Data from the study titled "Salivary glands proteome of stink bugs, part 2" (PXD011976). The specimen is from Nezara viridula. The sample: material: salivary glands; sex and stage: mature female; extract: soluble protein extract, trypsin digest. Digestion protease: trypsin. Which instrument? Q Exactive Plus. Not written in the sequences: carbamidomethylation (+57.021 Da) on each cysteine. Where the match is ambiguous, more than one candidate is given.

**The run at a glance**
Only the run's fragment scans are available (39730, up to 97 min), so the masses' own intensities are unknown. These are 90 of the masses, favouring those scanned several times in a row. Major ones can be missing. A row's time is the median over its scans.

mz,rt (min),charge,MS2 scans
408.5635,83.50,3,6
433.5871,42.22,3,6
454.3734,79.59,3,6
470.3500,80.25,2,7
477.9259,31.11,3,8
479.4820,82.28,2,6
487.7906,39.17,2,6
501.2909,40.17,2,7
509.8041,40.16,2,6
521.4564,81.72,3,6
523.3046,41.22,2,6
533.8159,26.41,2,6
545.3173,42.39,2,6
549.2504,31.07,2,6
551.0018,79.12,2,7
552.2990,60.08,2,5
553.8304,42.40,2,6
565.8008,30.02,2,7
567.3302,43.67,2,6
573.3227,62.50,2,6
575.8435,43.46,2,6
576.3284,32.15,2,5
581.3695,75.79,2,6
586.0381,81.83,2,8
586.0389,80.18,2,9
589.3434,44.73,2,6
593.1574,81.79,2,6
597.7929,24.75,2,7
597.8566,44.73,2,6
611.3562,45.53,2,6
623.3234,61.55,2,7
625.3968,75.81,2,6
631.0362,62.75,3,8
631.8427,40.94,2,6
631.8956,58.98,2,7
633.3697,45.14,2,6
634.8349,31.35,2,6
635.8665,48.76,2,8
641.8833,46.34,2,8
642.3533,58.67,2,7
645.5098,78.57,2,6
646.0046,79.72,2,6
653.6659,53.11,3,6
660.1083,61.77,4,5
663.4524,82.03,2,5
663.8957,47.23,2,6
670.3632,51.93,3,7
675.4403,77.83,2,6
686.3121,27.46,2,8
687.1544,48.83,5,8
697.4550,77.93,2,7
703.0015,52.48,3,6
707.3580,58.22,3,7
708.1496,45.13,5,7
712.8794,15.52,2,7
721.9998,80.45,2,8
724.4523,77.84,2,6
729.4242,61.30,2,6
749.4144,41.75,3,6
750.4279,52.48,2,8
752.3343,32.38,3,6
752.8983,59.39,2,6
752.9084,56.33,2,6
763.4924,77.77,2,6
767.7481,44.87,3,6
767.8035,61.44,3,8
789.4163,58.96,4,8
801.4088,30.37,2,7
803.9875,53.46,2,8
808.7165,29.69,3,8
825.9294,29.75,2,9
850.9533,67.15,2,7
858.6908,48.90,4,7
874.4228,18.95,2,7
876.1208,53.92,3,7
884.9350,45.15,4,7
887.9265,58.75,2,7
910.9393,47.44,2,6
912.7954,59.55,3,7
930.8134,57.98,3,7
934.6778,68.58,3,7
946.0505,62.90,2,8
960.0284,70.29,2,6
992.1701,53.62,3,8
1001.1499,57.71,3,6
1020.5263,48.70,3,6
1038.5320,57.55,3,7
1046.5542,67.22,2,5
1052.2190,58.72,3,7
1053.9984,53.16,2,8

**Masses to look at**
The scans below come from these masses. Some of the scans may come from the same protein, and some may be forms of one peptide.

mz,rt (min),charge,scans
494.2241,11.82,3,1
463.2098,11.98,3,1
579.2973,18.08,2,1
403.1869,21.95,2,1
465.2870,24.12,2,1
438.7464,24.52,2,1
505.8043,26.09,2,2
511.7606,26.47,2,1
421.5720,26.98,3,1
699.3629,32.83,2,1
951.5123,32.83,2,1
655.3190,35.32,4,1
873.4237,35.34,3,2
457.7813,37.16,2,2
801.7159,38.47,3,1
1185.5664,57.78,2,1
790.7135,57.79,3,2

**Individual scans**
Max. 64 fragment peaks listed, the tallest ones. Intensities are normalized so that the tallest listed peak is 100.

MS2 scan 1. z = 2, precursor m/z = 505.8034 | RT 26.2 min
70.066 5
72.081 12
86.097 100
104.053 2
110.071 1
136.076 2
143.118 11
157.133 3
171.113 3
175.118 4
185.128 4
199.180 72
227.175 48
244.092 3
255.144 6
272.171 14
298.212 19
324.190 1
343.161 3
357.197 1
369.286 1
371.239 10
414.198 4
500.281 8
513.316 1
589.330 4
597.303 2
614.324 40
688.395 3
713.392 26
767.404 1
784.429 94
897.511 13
Likeliest peptide: ILAVNEVPR, almost certain, 99%
Source protein: transketolase (NEZAVI_LOCUS4462, A0A9P0EC84)
What each peak is: 70.066 -> immonium P; 72.081 -> immonium V; 86.097 -> immonium L/I; 143.118 -> internal AV-CO; 157.133 -> internal LA-CO; 171.113 -> internal AV; 175.118 -> y1; 185.128 -> internal LA; 199.180 -> a2; 227.175 -> b2; 244.092 -> internal NE; 255.144 -> y2-NH3; 272.171 -> y2; 298.212 -> b3; 343.161 -> internal VNE; 357.197 -> y6 2+; 371.239 -> y3; 414.198 -> internal AVNE; 500.281 -> y4; 597.303 -> y5-NH3; 614.324 -> y5; 713.392 -> y6; 767.404 -> y7-NH3; 784.429 -> y7; 897.511 -> y8

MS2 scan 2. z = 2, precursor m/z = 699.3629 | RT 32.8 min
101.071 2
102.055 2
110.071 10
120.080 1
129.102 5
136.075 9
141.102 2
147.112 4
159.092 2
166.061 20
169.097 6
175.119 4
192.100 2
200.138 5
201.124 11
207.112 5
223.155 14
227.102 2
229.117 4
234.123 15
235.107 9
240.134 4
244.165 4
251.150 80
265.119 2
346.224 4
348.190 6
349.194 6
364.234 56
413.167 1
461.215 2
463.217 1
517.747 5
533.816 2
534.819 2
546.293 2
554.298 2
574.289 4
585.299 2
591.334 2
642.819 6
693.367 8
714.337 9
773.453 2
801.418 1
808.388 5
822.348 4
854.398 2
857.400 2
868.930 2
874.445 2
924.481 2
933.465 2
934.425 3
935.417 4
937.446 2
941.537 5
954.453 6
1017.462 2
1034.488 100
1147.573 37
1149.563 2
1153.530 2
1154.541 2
Likeliest peptide: IHLPEDFVTGNR, almost certain, 99%
Source protein: Phosphoglycerate kinase (NEZAVI_LOCUS15796, A0A9P0HTW8)
What each peak is: 102.055 -> immonium E; 110.071 -> immonium H; 120.080 -> immonium F; 175.119 -> y1; 201.124 -> internal VT; 223.155 -> a2; 227.102 -> internal PE; 251.150 -> b2; 346.224 -> b3-H2O; 348.190 -> internal FVT; 364.234 -> b3; 463.217 -> internal DFVT; 517.747 -> y9 2+; 546.293 -> y5; 574.289 -> y10 2+; 642.819 -> y11 2+; 693.367 -> y6; 808.388 -> y7; 1017.462 -> y9-NH3; 1034.488 -> y9; 1147.573 -> y10

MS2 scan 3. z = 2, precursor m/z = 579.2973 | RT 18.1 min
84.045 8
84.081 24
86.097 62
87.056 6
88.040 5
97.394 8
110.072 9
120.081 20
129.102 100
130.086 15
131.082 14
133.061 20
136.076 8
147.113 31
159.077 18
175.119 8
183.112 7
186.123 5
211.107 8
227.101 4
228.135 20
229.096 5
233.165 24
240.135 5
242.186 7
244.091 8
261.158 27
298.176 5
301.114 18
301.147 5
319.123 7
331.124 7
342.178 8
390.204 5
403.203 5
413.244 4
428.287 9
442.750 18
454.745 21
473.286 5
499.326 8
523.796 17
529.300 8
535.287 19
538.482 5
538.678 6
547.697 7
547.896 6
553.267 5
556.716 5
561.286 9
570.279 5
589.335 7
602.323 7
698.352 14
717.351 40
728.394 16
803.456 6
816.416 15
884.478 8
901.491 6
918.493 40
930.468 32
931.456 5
Likeliest peptide: LNNVDENIAR, highly likely, 90%
Source protein: Rho guanine nucleotide exchange factor 12 (NEZAVI_LOCUS6224, A0A9P0H603)
What each peak is: 84.045 -> immonium E-H2O; 86.097 -> immonium L/I; 87.056 -> immonium N; 88.040 -> immonium D; 175.119 -> y1; 211.107 -> b2-NH3; 228.135 -> b2; 342.178 -> b3; 473.286 -> y4; 602.323 -> y5; 717.351 -> y6; 816.416 -> y7; 930.468 -> y8

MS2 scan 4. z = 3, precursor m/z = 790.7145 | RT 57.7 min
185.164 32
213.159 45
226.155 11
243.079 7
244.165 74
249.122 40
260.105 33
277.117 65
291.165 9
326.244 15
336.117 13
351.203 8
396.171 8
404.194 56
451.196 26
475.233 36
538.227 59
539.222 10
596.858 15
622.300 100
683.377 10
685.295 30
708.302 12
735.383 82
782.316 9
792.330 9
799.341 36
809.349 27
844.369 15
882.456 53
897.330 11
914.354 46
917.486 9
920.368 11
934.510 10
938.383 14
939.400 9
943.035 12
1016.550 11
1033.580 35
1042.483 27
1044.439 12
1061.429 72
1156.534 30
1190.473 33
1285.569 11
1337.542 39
Likeliest peptide: LVIWNGPPGVFEFDNFSCGSK, almost certain, 99%
Source protein: Phosphoglycerate kinase (NEZAVI_LOCUS15796, A0A9P0HTW8)
What each peak is: 185.164 -> a2; 213.159 -> b2; 249.122 -> internal FE-CO; 277.117 -> internal FE; 291.165 -> y3; 326.244 -> b3; 351.203 -> internal PPGV; 451.196 -> y4; 538.227 -> y5; 683.377 -> b6; 685.295 -> y6; 782.316 -> y7-NH3; 799.341 -> y7; 844.369 -> y15 2+; 897.330 -> y8-NH3; 914.354 -> y8; 917.486 -> b9-NH3; 934.510 -> b9; 1016.550 -> b10-NH3; 1033.580 -> b10; 1061.429 -> y9; 1190.473 -> y10; 1337.542 -> y11
Looks chimeric with: MQYGDLTEFENCFLFACPK/3 at m/z 790.68, with 244.165 -> y2; 260.105 -> b2; 404.194 -> y3; 475.233 -> y4; 622.300 -> y5; 708.302 -> b6; 735.383 -> y6; 809.349 -> b7; 882.456 -> y7; 938.383 -> b8; 1042.483 -> y8; 1285.569 -> y10

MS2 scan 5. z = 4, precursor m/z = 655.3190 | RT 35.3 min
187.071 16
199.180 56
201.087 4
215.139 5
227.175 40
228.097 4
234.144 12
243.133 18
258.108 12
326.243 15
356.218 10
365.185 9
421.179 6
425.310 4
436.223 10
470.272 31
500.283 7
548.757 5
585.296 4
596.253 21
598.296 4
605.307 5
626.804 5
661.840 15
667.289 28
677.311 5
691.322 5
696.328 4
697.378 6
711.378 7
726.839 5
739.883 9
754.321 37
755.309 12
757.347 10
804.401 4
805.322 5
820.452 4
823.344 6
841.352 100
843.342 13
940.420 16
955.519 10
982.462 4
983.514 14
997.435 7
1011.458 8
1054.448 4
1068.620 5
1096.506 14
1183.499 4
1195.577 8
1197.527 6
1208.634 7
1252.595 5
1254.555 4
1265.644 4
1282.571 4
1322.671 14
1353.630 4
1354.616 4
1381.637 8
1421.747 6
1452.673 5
Likeliest peptide: IIVVEEHYPQGGVGEAVSSACAMSK, almost certain, 99%
Source protein: transketolase (NEZAVI_LOCUS4462, A0A9P0EC84)
What each peak is: 187.071 -> internal GE; 199.180 -> a2; 201.087 -> internal EA; 227.175 -> b2; 234.144 -> y2; 258.108 -> internal GEA; 326.243 -> b3; 365.185 -> y3; 421.179 -> y8 2+; 425.310 -> b4; 436.223 -> y4; 596.253 -> y5; 661.840 -> b12 2+; 667.289 -> y6; 677.311 -> y14 2+; 711.378 -> b13 2+; 739.883 -> b14 2+; 754.321 -> y7; 804.401 -> b15 2+; 820.452 -> b7; 823.344 -> y8-H2O; 841.352 -> y8; 940.420 -> y9; 983.514 -> b8; 1011.458 -> y10; 1197.527 -> y12; 1208.634 -> b10; 1265.644 -> b11; 1322.671 -> b12; 1421.747 -> b13
Looks chimeric with: IEILSVADPPTR/2 at m/z 655.87, with 243.133 -> b2; 356.218 -> b3; 470.272 -> y4; 585.296 -> y5; 955.519 -> y9

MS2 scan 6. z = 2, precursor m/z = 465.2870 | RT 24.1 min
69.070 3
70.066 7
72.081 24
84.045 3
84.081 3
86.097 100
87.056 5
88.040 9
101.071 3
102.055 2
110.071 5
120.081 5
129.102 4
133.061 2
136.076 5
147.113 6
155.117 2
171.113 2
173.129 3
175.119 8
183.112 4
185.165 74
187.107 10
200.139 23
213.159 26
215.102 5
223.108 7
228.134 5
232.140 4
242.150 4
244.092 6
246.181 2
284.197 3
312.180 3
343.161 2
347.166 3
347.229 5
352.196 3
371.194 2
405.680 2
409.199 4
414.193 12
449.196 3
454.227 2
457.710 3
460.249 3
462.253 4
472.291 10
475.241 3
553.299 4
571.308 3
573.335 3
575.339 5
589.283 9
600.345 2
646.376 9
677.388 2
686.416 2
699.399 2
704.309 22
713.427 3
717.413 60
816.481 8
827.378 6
Likeliest peptide: IVAALDTVK, almost certain, 99%
Source protein: Phosphoglycerate kinase (NEZAVI_LOCUS15796, A0A9P0HTW8)
What each peak is: 72.081 -> immonium V; 84.081 -> immonium K-NH3; 86.097 -> immonium L/I; 88.040 -> immonium D; 129.102 -> y1-H2O; 147.113 -> y1; 171.113 -> internal VA; 185.165 -> a2; 213.159 -> b2; 242.150 -> internal VAA; 246.181 -> y2; 284.197 -> b3; 347.229 -> y3; 371.194 -> internal AALD; 462.253 -> y4; 575.339 -> y5; 646.376 -> y6; 699.399 -> y7-H2O; 717.413 -> y7; 816.481 -> y8

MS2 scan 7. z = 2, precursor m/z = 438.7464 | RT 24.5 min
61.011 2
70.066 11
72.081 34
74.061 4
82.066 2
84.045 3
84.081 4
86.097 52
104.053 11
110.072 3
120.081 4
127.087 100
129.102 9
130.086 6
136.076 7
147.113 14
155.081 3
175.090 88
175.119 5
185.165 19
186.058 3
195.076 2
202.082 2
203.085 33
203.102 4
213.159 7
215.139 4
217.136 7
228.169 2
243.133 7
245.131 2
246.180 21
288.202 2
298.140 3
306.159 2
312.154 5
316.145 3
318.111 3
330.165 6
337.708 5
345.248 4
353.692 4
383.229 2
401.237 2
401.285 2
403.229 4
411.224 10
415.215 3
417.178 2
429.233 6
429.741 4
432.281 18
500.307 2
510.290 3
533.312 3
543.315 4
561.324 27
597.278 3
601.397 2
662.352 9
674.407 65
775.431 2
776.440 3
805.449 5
Likeliest peptide: AMLESVVK, almost certain, 99%
Source protein: Phosphoglycerate kinase (NEZAVI_LOCUS15796, A0A9P0HTW8)
What each peak is: 72.081 -> immonium V; 84.045 -> immonium E-H2O; 84.081 -> immonium K-NH3; 86.097 -> immonium L/I; 104.053 -> immonium M; 129.102 -> y1-H2O; 130.086 -> y1-NH3; 147.113 -> y1; 175.090 -> a2; 203.085 -> b2; 215.139 -> internal LE-CO; 217.136 -> internal ML-CO; 228.169 -> y2-H2O; 243.133 -> internal LE; 245.131 -> internal ML; 246.180 -> y2; 312.154 -> internal LES-H2O; 330.165 -> internal LES; 337.708 -> y6 2+; 345.248 -> y3; 403.229 -> y7 2+; 415.215 -> internal ESVV; 429.233 -> internal LESV; 429.741 -> precursor-H2O 2+; 432.281 -> y4; 543.315 -> y5-H2O; 561.324 -> y5; 674.407 -> y6; 805.449 -> y7

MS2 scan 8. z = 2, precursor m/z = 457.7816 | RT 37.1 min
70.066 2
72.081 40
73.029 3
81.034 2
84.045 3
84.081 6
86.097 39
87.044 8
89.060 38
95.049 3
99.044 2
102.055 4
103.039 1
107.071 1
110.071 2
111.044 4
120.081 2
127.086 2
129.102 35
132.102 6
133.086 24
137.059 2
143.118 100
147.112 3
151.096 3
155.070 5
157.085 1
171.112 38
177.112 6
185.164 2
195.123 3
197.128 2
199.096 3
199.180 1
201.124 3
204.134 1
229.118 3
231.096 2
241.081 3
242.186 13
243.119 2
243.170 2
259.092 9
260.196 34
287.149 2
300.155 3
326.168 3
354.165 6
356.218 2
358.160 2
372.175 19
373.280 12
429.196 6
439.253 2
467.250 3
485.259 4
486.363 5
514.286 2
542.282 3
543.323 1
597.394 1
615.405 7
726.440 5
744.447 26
Likeliest peptide: AVEEIIKL, almost certain, 99%
Source protein: transketolase (NEZAVI_LOCUS4462, A0A9P0EC84)
What each peak is: 72.081 -> immonium V; 84.045 -> immonium E-H2O; 84.081 -> immonium K-NH3; 86.097 -> immonium L/I; 102.055 -> immonium E; 132.102 -> y1; 143.118 -> a2; 171.112 -> b2; 201.124 -> internal VE-CO; 229.118 -> internal VE; 231.096 -> internal EE-CO; 241.081 -> internal EE-H2O; 242.186 -> y2-H2O; 243.170 -> y2-NH3; 259.092 -> internal EE; 260.196 -> y2; 300.155 -> b3; 354.165 -> internal EEI-H2O; 356.218 -> internal EII; 358.160 -> internal VEE; 372.175 -> internal EEI; 373.280 -> y3; 429.196 -> b4; 485.259 -> internal EEII; 486.363 -> y4; 514.286 -> a5; 542.282 -> b5; 597.394 -> y5-H2O; 615.405 -> y5; 726.440 -> y6-H2O; 744.447 -> y6

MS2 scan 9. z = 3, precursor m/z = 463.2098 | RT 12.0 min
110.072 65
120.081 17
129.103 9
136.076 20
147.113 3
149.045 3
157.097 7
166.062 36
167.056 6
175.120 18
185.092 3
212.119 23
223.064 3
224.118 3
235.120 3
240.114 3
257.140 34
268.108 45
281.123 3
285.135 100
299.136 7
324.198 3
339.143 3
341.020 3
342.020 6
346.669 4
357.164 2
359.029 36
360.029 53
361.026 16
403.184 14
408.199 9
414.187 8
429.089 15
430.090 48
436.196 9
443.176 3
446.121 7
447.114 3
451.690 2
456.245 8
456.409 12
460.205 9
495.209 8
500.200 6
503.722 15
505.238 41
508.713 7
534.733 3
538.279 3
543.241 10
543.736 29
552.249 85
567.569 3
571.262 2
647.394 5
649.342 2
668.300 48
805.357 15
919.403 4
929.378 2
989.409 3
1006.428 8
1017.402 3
Likeliest peptide: FHPSNHYSNER, almost certain, 99%
Source protein: Uncharacterized protein (NEZAVI_LOCUS7984, A0A9P0HA78)
What each peak is: 110.072 -> immonium H; 120.081 -> immonium F; 136.076 -> immonium Y; 157.097 -> internal PS-CO; 175.120 -> y1; 185.092 -> internal PS; 235.120 -> internal HP; 257.140 -> a2; 281.123 -> internal PSN-H2O; 285.135 -> b2; 299.136 -> internal PSN; 339.143 -> internal SNH; 403.184 -> y6 2+; 414.187 -> y10 3+; 436.196 -> internal HPSN; 451.690 -> y7-NH3 2+; 460.205 -> y7 2+; 495.209 -> y8-NH3 2+; 503.722 -> y8 2+; 505.238 -> y4; 543.241 -> y9-H2O 2+; 543.736 -> y9-NH3 2+; 552.249 -> y9 2+; 668.300 -> y5; 805.357 -> y6; 919.403 -> y7; 989.409 -> y8-NH3; 1006.428 -> y8

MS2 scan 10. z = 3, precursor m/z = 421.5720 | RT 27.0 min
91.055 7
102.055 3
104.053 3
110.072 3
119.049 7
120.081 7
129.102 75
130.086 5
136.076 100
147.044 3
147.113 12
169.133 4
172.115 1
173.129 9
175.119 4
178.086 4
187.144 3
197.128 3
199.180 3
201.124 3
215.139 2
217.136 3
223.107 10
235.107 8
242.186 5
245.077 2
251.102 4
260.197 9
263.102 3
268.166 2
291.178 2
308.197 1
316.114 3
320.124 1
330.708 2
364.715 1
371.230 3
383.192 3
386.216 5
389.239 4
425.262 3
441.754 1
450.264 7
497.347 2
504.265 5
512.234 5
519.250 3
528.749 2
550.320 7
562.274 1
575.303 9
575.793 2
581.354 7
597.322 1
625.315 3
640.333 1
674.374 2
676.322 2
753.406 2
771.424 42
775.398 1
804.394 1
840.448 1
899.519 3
Likeliest peptide: YSLKPVADELK, almost certain, 99%
Source protein: Phosphoglycerate kinase (NEZAVI_LOCUS15796, A0A9P0HTW8)
What each peak is: 102.055 -> immonium E; 129.102 -> y1-H2O; 130.086 -> y1-NH3; 136.076 -> immonium Y; 147.113 -> y1; 169.133 -> internal PV-CO; 173.129 -> internal SL-CO; 197.128 -> internal PV; 201.124 -> internal SL; 223.107 -> a2; 242.186 -> y2-H2O; 245.077 -> internal DE; 251.102 -> b2; 260.197 -> y2; 268.166 -> internal PVA; 316.114 -> internal ADE; 371.230 -> y3-H2O; 383.192 -> internal PVAD; 386.216 -> y7 2+; 389.239 -> y3; 441.754 -> y8-NH3 2+; 450.264 -> y8 2+; 504.265 -> y4; 512.234 -> internal PVADE; 550.320 -> y10 2+; 575.303 -> y5; 625.315 -> internal PVADEL; 674.374 -> y6; 753.406 -> y7-H2O; 771.424 -> y7; 899.519 -> y8

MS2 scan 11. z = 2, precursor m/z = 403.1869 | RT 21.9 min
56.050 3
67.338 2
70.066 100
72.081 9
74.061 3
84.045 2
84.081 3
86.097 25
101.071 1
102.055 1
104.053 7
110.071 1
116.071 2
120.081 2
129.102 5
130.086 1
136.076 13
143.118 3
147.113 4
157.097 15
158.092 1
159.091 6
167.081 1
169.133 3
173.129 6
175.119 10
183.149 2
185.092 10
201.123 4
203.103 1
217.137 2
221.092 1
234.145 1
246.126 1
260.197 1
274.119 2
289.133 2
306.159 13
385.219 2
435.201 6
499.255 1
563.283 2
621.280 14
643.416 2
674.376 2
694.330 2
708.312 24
Likeliest peptide: SPPSMMR, more likely than not, 75%
Source protein: Uncharacterized protein (NEZAVI_LOCUS7984, A0A9P0HA78), if the peptide is right
What each peak is: 70.066 -> immonium P; 104.053 -> immonium M; 157.097 -> a2; 158.092 -> y1-NH3; 167.081 -> b2-H2O; 175.119 -> y1; 185.092 -> b2; 289.133 -> y2-NH3; 306.159 -> y2; 621.280 -> y5

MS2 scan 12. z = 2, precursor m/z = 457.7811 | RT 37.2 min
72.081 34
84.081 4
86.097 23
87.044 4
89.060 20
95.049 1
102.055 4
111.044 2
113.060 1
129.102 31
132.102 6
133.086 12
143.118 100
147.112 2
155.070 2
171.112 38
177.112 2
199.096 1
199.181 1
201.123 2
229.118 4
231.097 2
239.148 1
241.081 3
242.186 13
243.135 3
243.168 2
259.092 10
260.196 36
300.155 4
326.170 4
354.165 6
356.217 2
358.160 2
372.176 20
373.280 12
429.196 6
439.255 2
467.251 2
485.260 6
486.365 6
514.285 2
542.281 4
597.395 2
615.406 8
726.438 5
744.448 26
Same precursor as scan 8 and at about the same time. Recurring here: scan 8's b4, b5, y1, y2, y3, y4, y5 and y6.
Likeliest peptide: AVEEIIKL, almost certain, 99%
Source protein: transketolase (NEZAVI_LOCUS4462, A0A9P0EC84)
What each peak is: 72.081 -> immonium V; 84.081 -> immonium K-NH3; 86.097 -> immonium L/I; 102.055 -> immonium E; 132.102 -> y1; 143.118 -> a2; 171.112 -> b2; 201.123 -> internal VE-CO; 229.118 -> internal VE; 231.097 -> internal EE-CO; 241.081 -> internal EE-H2O; 242.186 -> y2-H2O; 243.135 -> internal EI; 243.168 -> y2-NH3; 259.092 -> internal EE; 260.196 -> y2; 300.155 -> b3; 354.165 -> internal EEI-H2O; 356.217 -> internal EII; 358.160 -> internal VEE; 372.176 -> internal EEI; 373.280 -> y3; 429.196 -> b4; 485.260 -> internal EEII; 486.365 -> y4; 514.285 -> a5; 542.281 -> b5; 597.395 -> y5-H2O; 615.406 -> y5; 726.438 -> y6-H2O; 744.448 -> y6

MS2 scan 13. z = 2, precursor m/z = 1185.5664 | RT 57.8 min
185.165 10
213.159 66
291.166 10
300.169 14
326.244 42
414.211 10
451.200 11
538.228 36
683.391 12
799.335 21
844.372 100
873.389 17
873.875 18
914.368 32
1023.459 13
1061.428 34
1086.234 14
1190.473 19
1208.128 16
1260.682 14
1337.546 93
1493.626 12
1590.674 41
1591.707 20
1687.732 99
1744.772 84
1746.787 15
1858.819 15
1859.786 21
Same neutral mass as scan 4, at another charge and at about the same time. Recurring here: that scan's y4, y5, y7, y8, y9, y10, y11 and y15 2+.
Likeliest peptide: LVIWNGPPGVFEFDNFSCGSK, almost certain, 99%
Source protein: Phosphoglycerate kinase (NEZAVI_LOCUS15796, A0A9P0HTW8)
What each peak is: 185.165 -> a2; 213.159 -> b2; 291.166 -> y3; 300.169 -> internal IW; 326.244 -> b3; 414.211 -> internal IWN; 451.200 -> y4; 538.228 -> y5; 683.391 -> b6; 799.335 -> y7; 844.372 -> y15 2+; 914.368 -> y8; 1061.428 -> y9; 1190.473 -> y10; 1337.546 -> y11; 1493.626 -> y13; 1590.674 -> y14; 1687.732 -> y15; 1744.772 -> y16; 1858.819 -> y17

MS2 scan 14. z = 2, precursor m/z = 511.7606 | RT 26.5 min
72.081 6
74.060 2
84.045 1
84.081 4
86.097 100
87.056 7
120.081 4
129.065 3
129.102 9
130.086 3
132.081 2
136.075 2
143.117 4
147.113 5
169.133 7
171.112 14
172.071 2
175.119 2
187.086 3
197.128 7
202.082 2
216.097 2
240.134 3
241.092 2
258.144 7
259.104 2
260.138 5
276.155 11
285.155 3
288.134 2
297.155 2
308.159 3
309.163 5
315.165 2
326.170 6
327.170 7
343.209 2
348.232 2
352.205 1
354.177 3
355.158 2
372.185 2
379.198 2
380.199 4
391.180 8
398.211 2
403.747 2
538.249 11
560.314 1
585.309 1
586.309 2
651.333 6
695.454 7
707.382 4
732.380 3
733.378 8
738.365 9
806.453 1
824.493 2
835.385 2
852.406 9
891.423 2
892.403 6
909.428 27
Likeliest peptide: IGNSLFDEK, almost certain, 99%
Source protein: Phosphoglycerate kinase (NEZAVI_LOCUS15796, A0A9P0HTW8)
What each peak is: 84.045 -> immonium E-H2O; 84.081 -> immonium K-NH3; 86.097 -> immonium L/I; 87.056 -> immonium N; 120.081 -> immonium F; 129.102 -> y1-H2O; 130.086 -> y1-NH3; 143.117 -> a2; 147.113 -> y1; 171.112 -> b2; 172.071 -> internal GN; 202.082 -> internal NS; 241.092 -> internal GNS-H2O; 258.144 -> y2-H2O; 259.104 -> internal GNS; 276.155 -> y2; 285.155 -> b3; 297.155 -> internal NSL-H2O; 315.165 -> internal NSL; 326.170 -> y5 2+; 354.177 -> b4-H2O; 355.158 -> b4-NH3; 372.185 -> b4; 391.180 -> y3; 538.249 -> y4; 651.333 -> y5; 738.365 -> y6; 835.385 -> y7-NH3; 852.406 -> y7; 891.423 -> y8-H2O; 892.403 -> y8-NH3; 909.428 -> y8

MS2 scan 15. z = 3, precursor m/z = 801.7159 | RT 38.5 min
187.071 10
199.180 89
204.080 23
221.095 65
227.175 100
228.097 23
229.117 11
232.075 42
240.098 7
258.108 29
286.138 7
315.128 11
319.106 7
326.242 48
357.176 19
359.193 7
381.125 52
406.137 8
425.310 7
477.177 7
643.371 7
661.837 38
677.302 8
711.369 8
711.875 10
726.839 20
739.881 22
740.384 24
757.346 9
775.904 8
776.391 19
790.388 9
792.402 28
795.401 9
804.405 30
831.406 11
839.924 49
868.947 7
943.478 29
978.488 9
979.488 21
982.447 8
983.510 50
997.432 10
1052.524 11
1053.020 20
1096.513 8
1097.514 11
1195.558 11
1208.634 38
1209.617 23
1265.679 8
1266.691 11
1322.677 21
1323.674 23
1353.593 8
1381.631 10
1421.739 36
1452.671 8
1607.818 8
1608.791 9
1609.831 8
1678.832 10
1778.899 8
Against scan 5, this peptide measures about 215.12 Da lighter. The peaks in common include scan 5's b8, b10, b12, b12 2+, b13, b13 2+, b14 2+ and b15 2+. Moved by the same mass: scan 5's y4 to 221.095 (y2 here), y5 to 381.125 (y3 here).
Likeliest peptide: IIVVEEHYPQGGVGEAVSSACAM, almost certain, 99%
Source protein: transketolase (NEZAVI_LOCUS4462, A0A9P0EC84)
What each peak is: 187.071 -> internal GE; 199.180 -> a2; 204.080 -> internal AC-CO; 221.095 -> y2; 227.175 -> b2; 229.117 -> internal VE; 232.075 -> internal AC; 240.098 -> internal GEA-H2O; 258.108 -> internal GEA; 286.138 -> internal VGE; 319.106 -> internal SAC; 326.242 -> b3; 357.176 -> internal VGEA; 381.125 -> y3; 406.137 -> internal SSAC; 425.310 -> b4; 661.837 -> b12 2+; 711.369 -> b13 2+; 711.875 -> b13 2+ isotope; 739.881 -> b14 2+; 740.384 -> b14 2+ isotope; 795.401 -> b15-H2O 2+; 804.405 -> b15 2+; 831.406 -> b16-NH3 2+; 839.924 -> b16 2+; 983.510 -> b8; 1208.634 -> b10; 1322.677 -> b12; 1323.674 -> b12 isotope; 1421.739 -> b13; 1607.818 -> b15; 1678.832 -> b16

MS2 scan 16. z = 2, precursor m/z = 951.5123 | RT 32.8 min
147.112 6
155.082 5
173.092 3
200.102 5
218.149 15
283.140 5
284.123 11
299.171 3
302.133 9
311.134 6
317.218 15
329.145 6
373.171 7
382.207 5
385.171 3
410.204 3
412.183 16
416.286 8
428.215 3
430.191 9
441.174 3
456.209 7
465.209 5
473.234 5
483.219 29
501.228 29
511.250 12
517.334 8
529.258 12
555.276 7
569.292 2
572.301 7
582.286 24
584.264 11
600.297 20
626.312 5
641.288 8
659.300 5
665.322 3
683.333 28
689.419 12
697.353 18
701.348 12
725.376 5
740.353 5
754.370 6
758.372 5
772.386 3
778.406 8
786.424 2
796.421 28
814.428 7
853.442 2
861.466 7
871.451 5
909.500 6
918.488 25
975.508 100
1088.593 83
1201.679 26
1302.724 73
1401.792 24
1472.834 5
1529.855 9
Likeliest peptide: ATEAGAVTIIGGGDTATVVAK, almost certain, 99%
Source protein: Phosphoglycerate kinase (NEZAVI_LOCUS15796, A0A9P0HTW8)
What each peak is: 147.112 -> y1; 155.082 -> b2-H2O; 173.092 -> b2; 200.102 -> internal AGA; 218.149 -> y2; 284.123 -> b3-H2O; 299.171 -> internal AGAV; 302.133 -> b3; 317.218 -> y3; 329.145 -> internal EAGA; 373.171 -> b4; 412.183 -> b5-H2O; 416.286 -> y4; 430.191 -> b5; 473.234 -> a6; 483.219 -> b6-H2O; 501.228 -> b6; 517.334 -> y5; 572.301 -> a7; 582.286 -> b7-H2O; 600.297 -> b7; 683.333 -> b8-H2O; 689.419 -> y7; 701.348 -> b8; 796.421 -> b9-H2O; 814.428 -> b9; 861.466 -> y9; 909.500 -> b10-H2O; 918.488 -> y10; 975.508 -> y11; 1088.593 -> y12; 1201.679 -> y13; 1302.724 -> y14; 1401.792 -> y15; 1472.834 -> y16; 1529.855 -> y17

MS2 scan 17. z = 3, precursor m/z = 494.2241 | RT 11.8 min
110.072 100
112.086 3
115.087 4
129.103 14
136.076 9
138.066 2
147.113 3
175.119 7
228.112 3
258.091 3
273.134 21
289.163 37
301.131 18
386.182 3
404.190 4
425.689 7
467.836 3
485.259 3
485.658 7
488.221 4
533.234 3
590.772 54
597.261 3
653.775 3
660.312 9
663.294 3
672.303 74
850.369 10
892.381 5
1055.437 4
Likeliest peptide: HYSSRPGYEDGGR, almost certain, 99%
Source protein: Uncharacterized protein (NEZAVI_LOCUS7984, A0A9P0HA78)
What each peak is: 110.072 -> immonium H; 112.086 -> immonium R-NH3; 136.076 -> immonium Y; 175.119 -> y1; 273.134 -> a2; 289.163 -> y3; 301.131 -> b2; 386.182 -> y4-H2O; 404.190 -> y4; 425.689 -> y8 2+; 488.221 -> precursor-H2O 3+; 533.234 -> y5; 590.772 -> y11 2+; 653.775 -> b12 2+; 663.294 -> y12-H2O 2+; 672.303 -> y12 2+; 850.369 -> y8

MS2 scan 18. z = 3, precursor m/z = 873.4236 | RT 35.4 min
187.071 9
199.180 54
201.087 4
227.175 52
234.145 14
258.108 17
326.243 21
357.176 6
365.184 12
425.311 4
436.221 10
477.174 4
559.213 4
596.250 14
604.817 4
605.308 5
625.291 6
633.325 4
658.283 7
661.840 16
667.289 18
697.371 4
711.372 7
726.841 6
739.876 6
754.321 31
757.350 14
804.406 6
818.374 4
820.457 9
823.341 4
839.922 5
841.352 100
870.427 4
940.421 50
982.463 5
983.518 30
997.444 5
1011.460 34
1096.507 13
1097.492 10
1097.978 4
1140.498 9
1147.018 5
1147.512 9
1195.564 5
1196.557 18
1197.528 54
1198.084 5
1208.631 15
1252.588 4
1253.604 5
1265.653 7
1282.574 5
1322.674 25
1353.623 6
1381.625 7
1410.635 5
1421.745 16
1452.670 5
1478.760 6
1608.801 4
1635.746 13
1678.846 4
The same neutral mass as scan 5, at another charge and at about the same time. The peaks in common include that scan's y4, y5, y6, y7, y8, y9, y10 and y12.
Likeliest peptide: IIVVEEHYPQGGVGEAVSSACAMSK, almost certain, 99%
Source protein: transketolase (NEZAVI_LOCUS4462, A0A9P0EC84)
What each peak is: 187.071 -> internal GE; 199.180 -> a2; 201.087 -> internal EA; 227.175 -> b2; 234.145 -> y2; 258.108 -> internal GEA; 326.243 -> b3; 357.176 -> internal VGEA; 365.184 -> y3; 425.311 -> b4; 436.221 -> y4; 559.213 -> internal EEHY; 596.250 -> y5; 604.817 -> b10 2+; 633.325 -> b11 2+; 661.840 -> b12 2+; 667.289 -> y6; 711.372 -> b13 2+; 739.876 -> b14 2+; 754.321 -> y7; 804.406 -> b15 2+; 818.374 -> y17 2+; 820.457 -> b7; 823.341 -> y8-H2O; 839.922 -> b16 2+; 841.352 -> y8; 940.421 -> y9; 983.518 -> b8; 1011.460 -> y10; 1097.492 -> y21 2+; 1140.498 -> y11; 1147.018 -> y22 2+; 1147.512 -> y22 2+ isotope; 1196.557 -> y23 2+; 1197.528 -> y12; 1208.631 -> b10; 1265.653 -> b11; 1322.674 -> b12; 1353.623 -> y14; 1410.635 -> y15; 1421.745 -> b13; 1478.760 -> b14; 1635.746 -> y17; 1678.846 -> b16

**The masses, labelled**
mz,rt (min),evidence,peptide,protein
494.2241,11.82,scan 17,HYSSRPGYEDGGR,Uncharacterized protein (A0A9P0HA78)
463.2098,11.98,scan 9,FHPSNHYSNER,Uncharacterized protein (A0A9P0HA78)
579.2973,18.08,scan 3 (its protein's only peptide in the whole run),LNNVDENIAR,Rho guanine nucleotide exchange factor 12 (A0A9P0H603) (rests on one peptide)
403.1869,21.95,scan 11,SPPSMMR (uncertain),"Uncharacterized protein (A0A9P0HA78), if the peptide is right"
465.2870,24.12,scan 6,IVAALDTVK,Phosphoglycerate kinase (A0A9P0HTW8)
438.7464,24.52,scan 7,AMLESVVK,Phosphoglycerate kinase (A0A9P0HTW8)
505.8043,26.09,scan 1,ILAVNEVPR,transketolase (A0A9P0EC84)
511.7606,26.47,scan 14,IGNSLFDEK,Phosphoglycerate kinase (A0A9P0HTW8)
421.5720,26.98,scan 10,YSLKPVADELK,Phosphoglycerate kinase (A0A9P0HTW8)
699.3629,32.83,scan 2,IHLPEDFVTGNR,Phosphoglycerate kinase (A0A9P0HTW8)
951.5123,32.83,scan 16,ATEAGAVTIIGGGDTATVVAK,Phosphoglycerate kinase (A0A9P0HTW8)
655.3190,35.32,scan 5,IIVVEEHYPQGGVGEAVSSACAMSK,transketolase (A0A9P0EC84)
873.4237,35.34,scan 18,IIVVEEHYPQGGVGEAVSSACAMSK,transketolase (A0A9P0EC84)
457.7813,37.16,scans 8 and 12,AVEEIIKL,transketolase (A0A9P0EC84)
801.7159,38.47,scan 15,IIVVEEHYPQGGVGEAVSSACAM,transketolase (A0A9P0EC84)
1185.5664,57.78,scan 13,LVIWNGPPGVFEFDNFSCGSK,Phosphoglycerate kinase (A0A9P0HTW8)
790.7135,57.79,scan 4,LVIWNGPPGVFEFDNFSCGSK,Phosphoglycerate kinase (A0A9P0HTW8)

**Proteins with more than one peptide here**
- Scans 1, 5, 8, 12, 15 and 18: 4 peptides of transketolase (NEZAVI_LOCUS4462, A0A9P0EC84). These scans cover residues 556-580, 585-593 and 614-621 of its 621 residues.
- Scans 2, 4, 6, 7, 10, 13, 14 and 16: 7 peptides of Phosphoglycerate kinase (NEZAVI_LOCUS15796, A0A9P0HTW8). These scans cover residues 416-424, 451-461, 630-638, 657-668 and 710-759 of its 786 residues.
- Scans 9 and 17: 2 peptides of Uncharacterized protein (NEZAVI_LOCUS7984, A0A9P0HA78). These scans cover residues 408-420 and 434-444 of its 720 residues. Scan 11 may belong here too.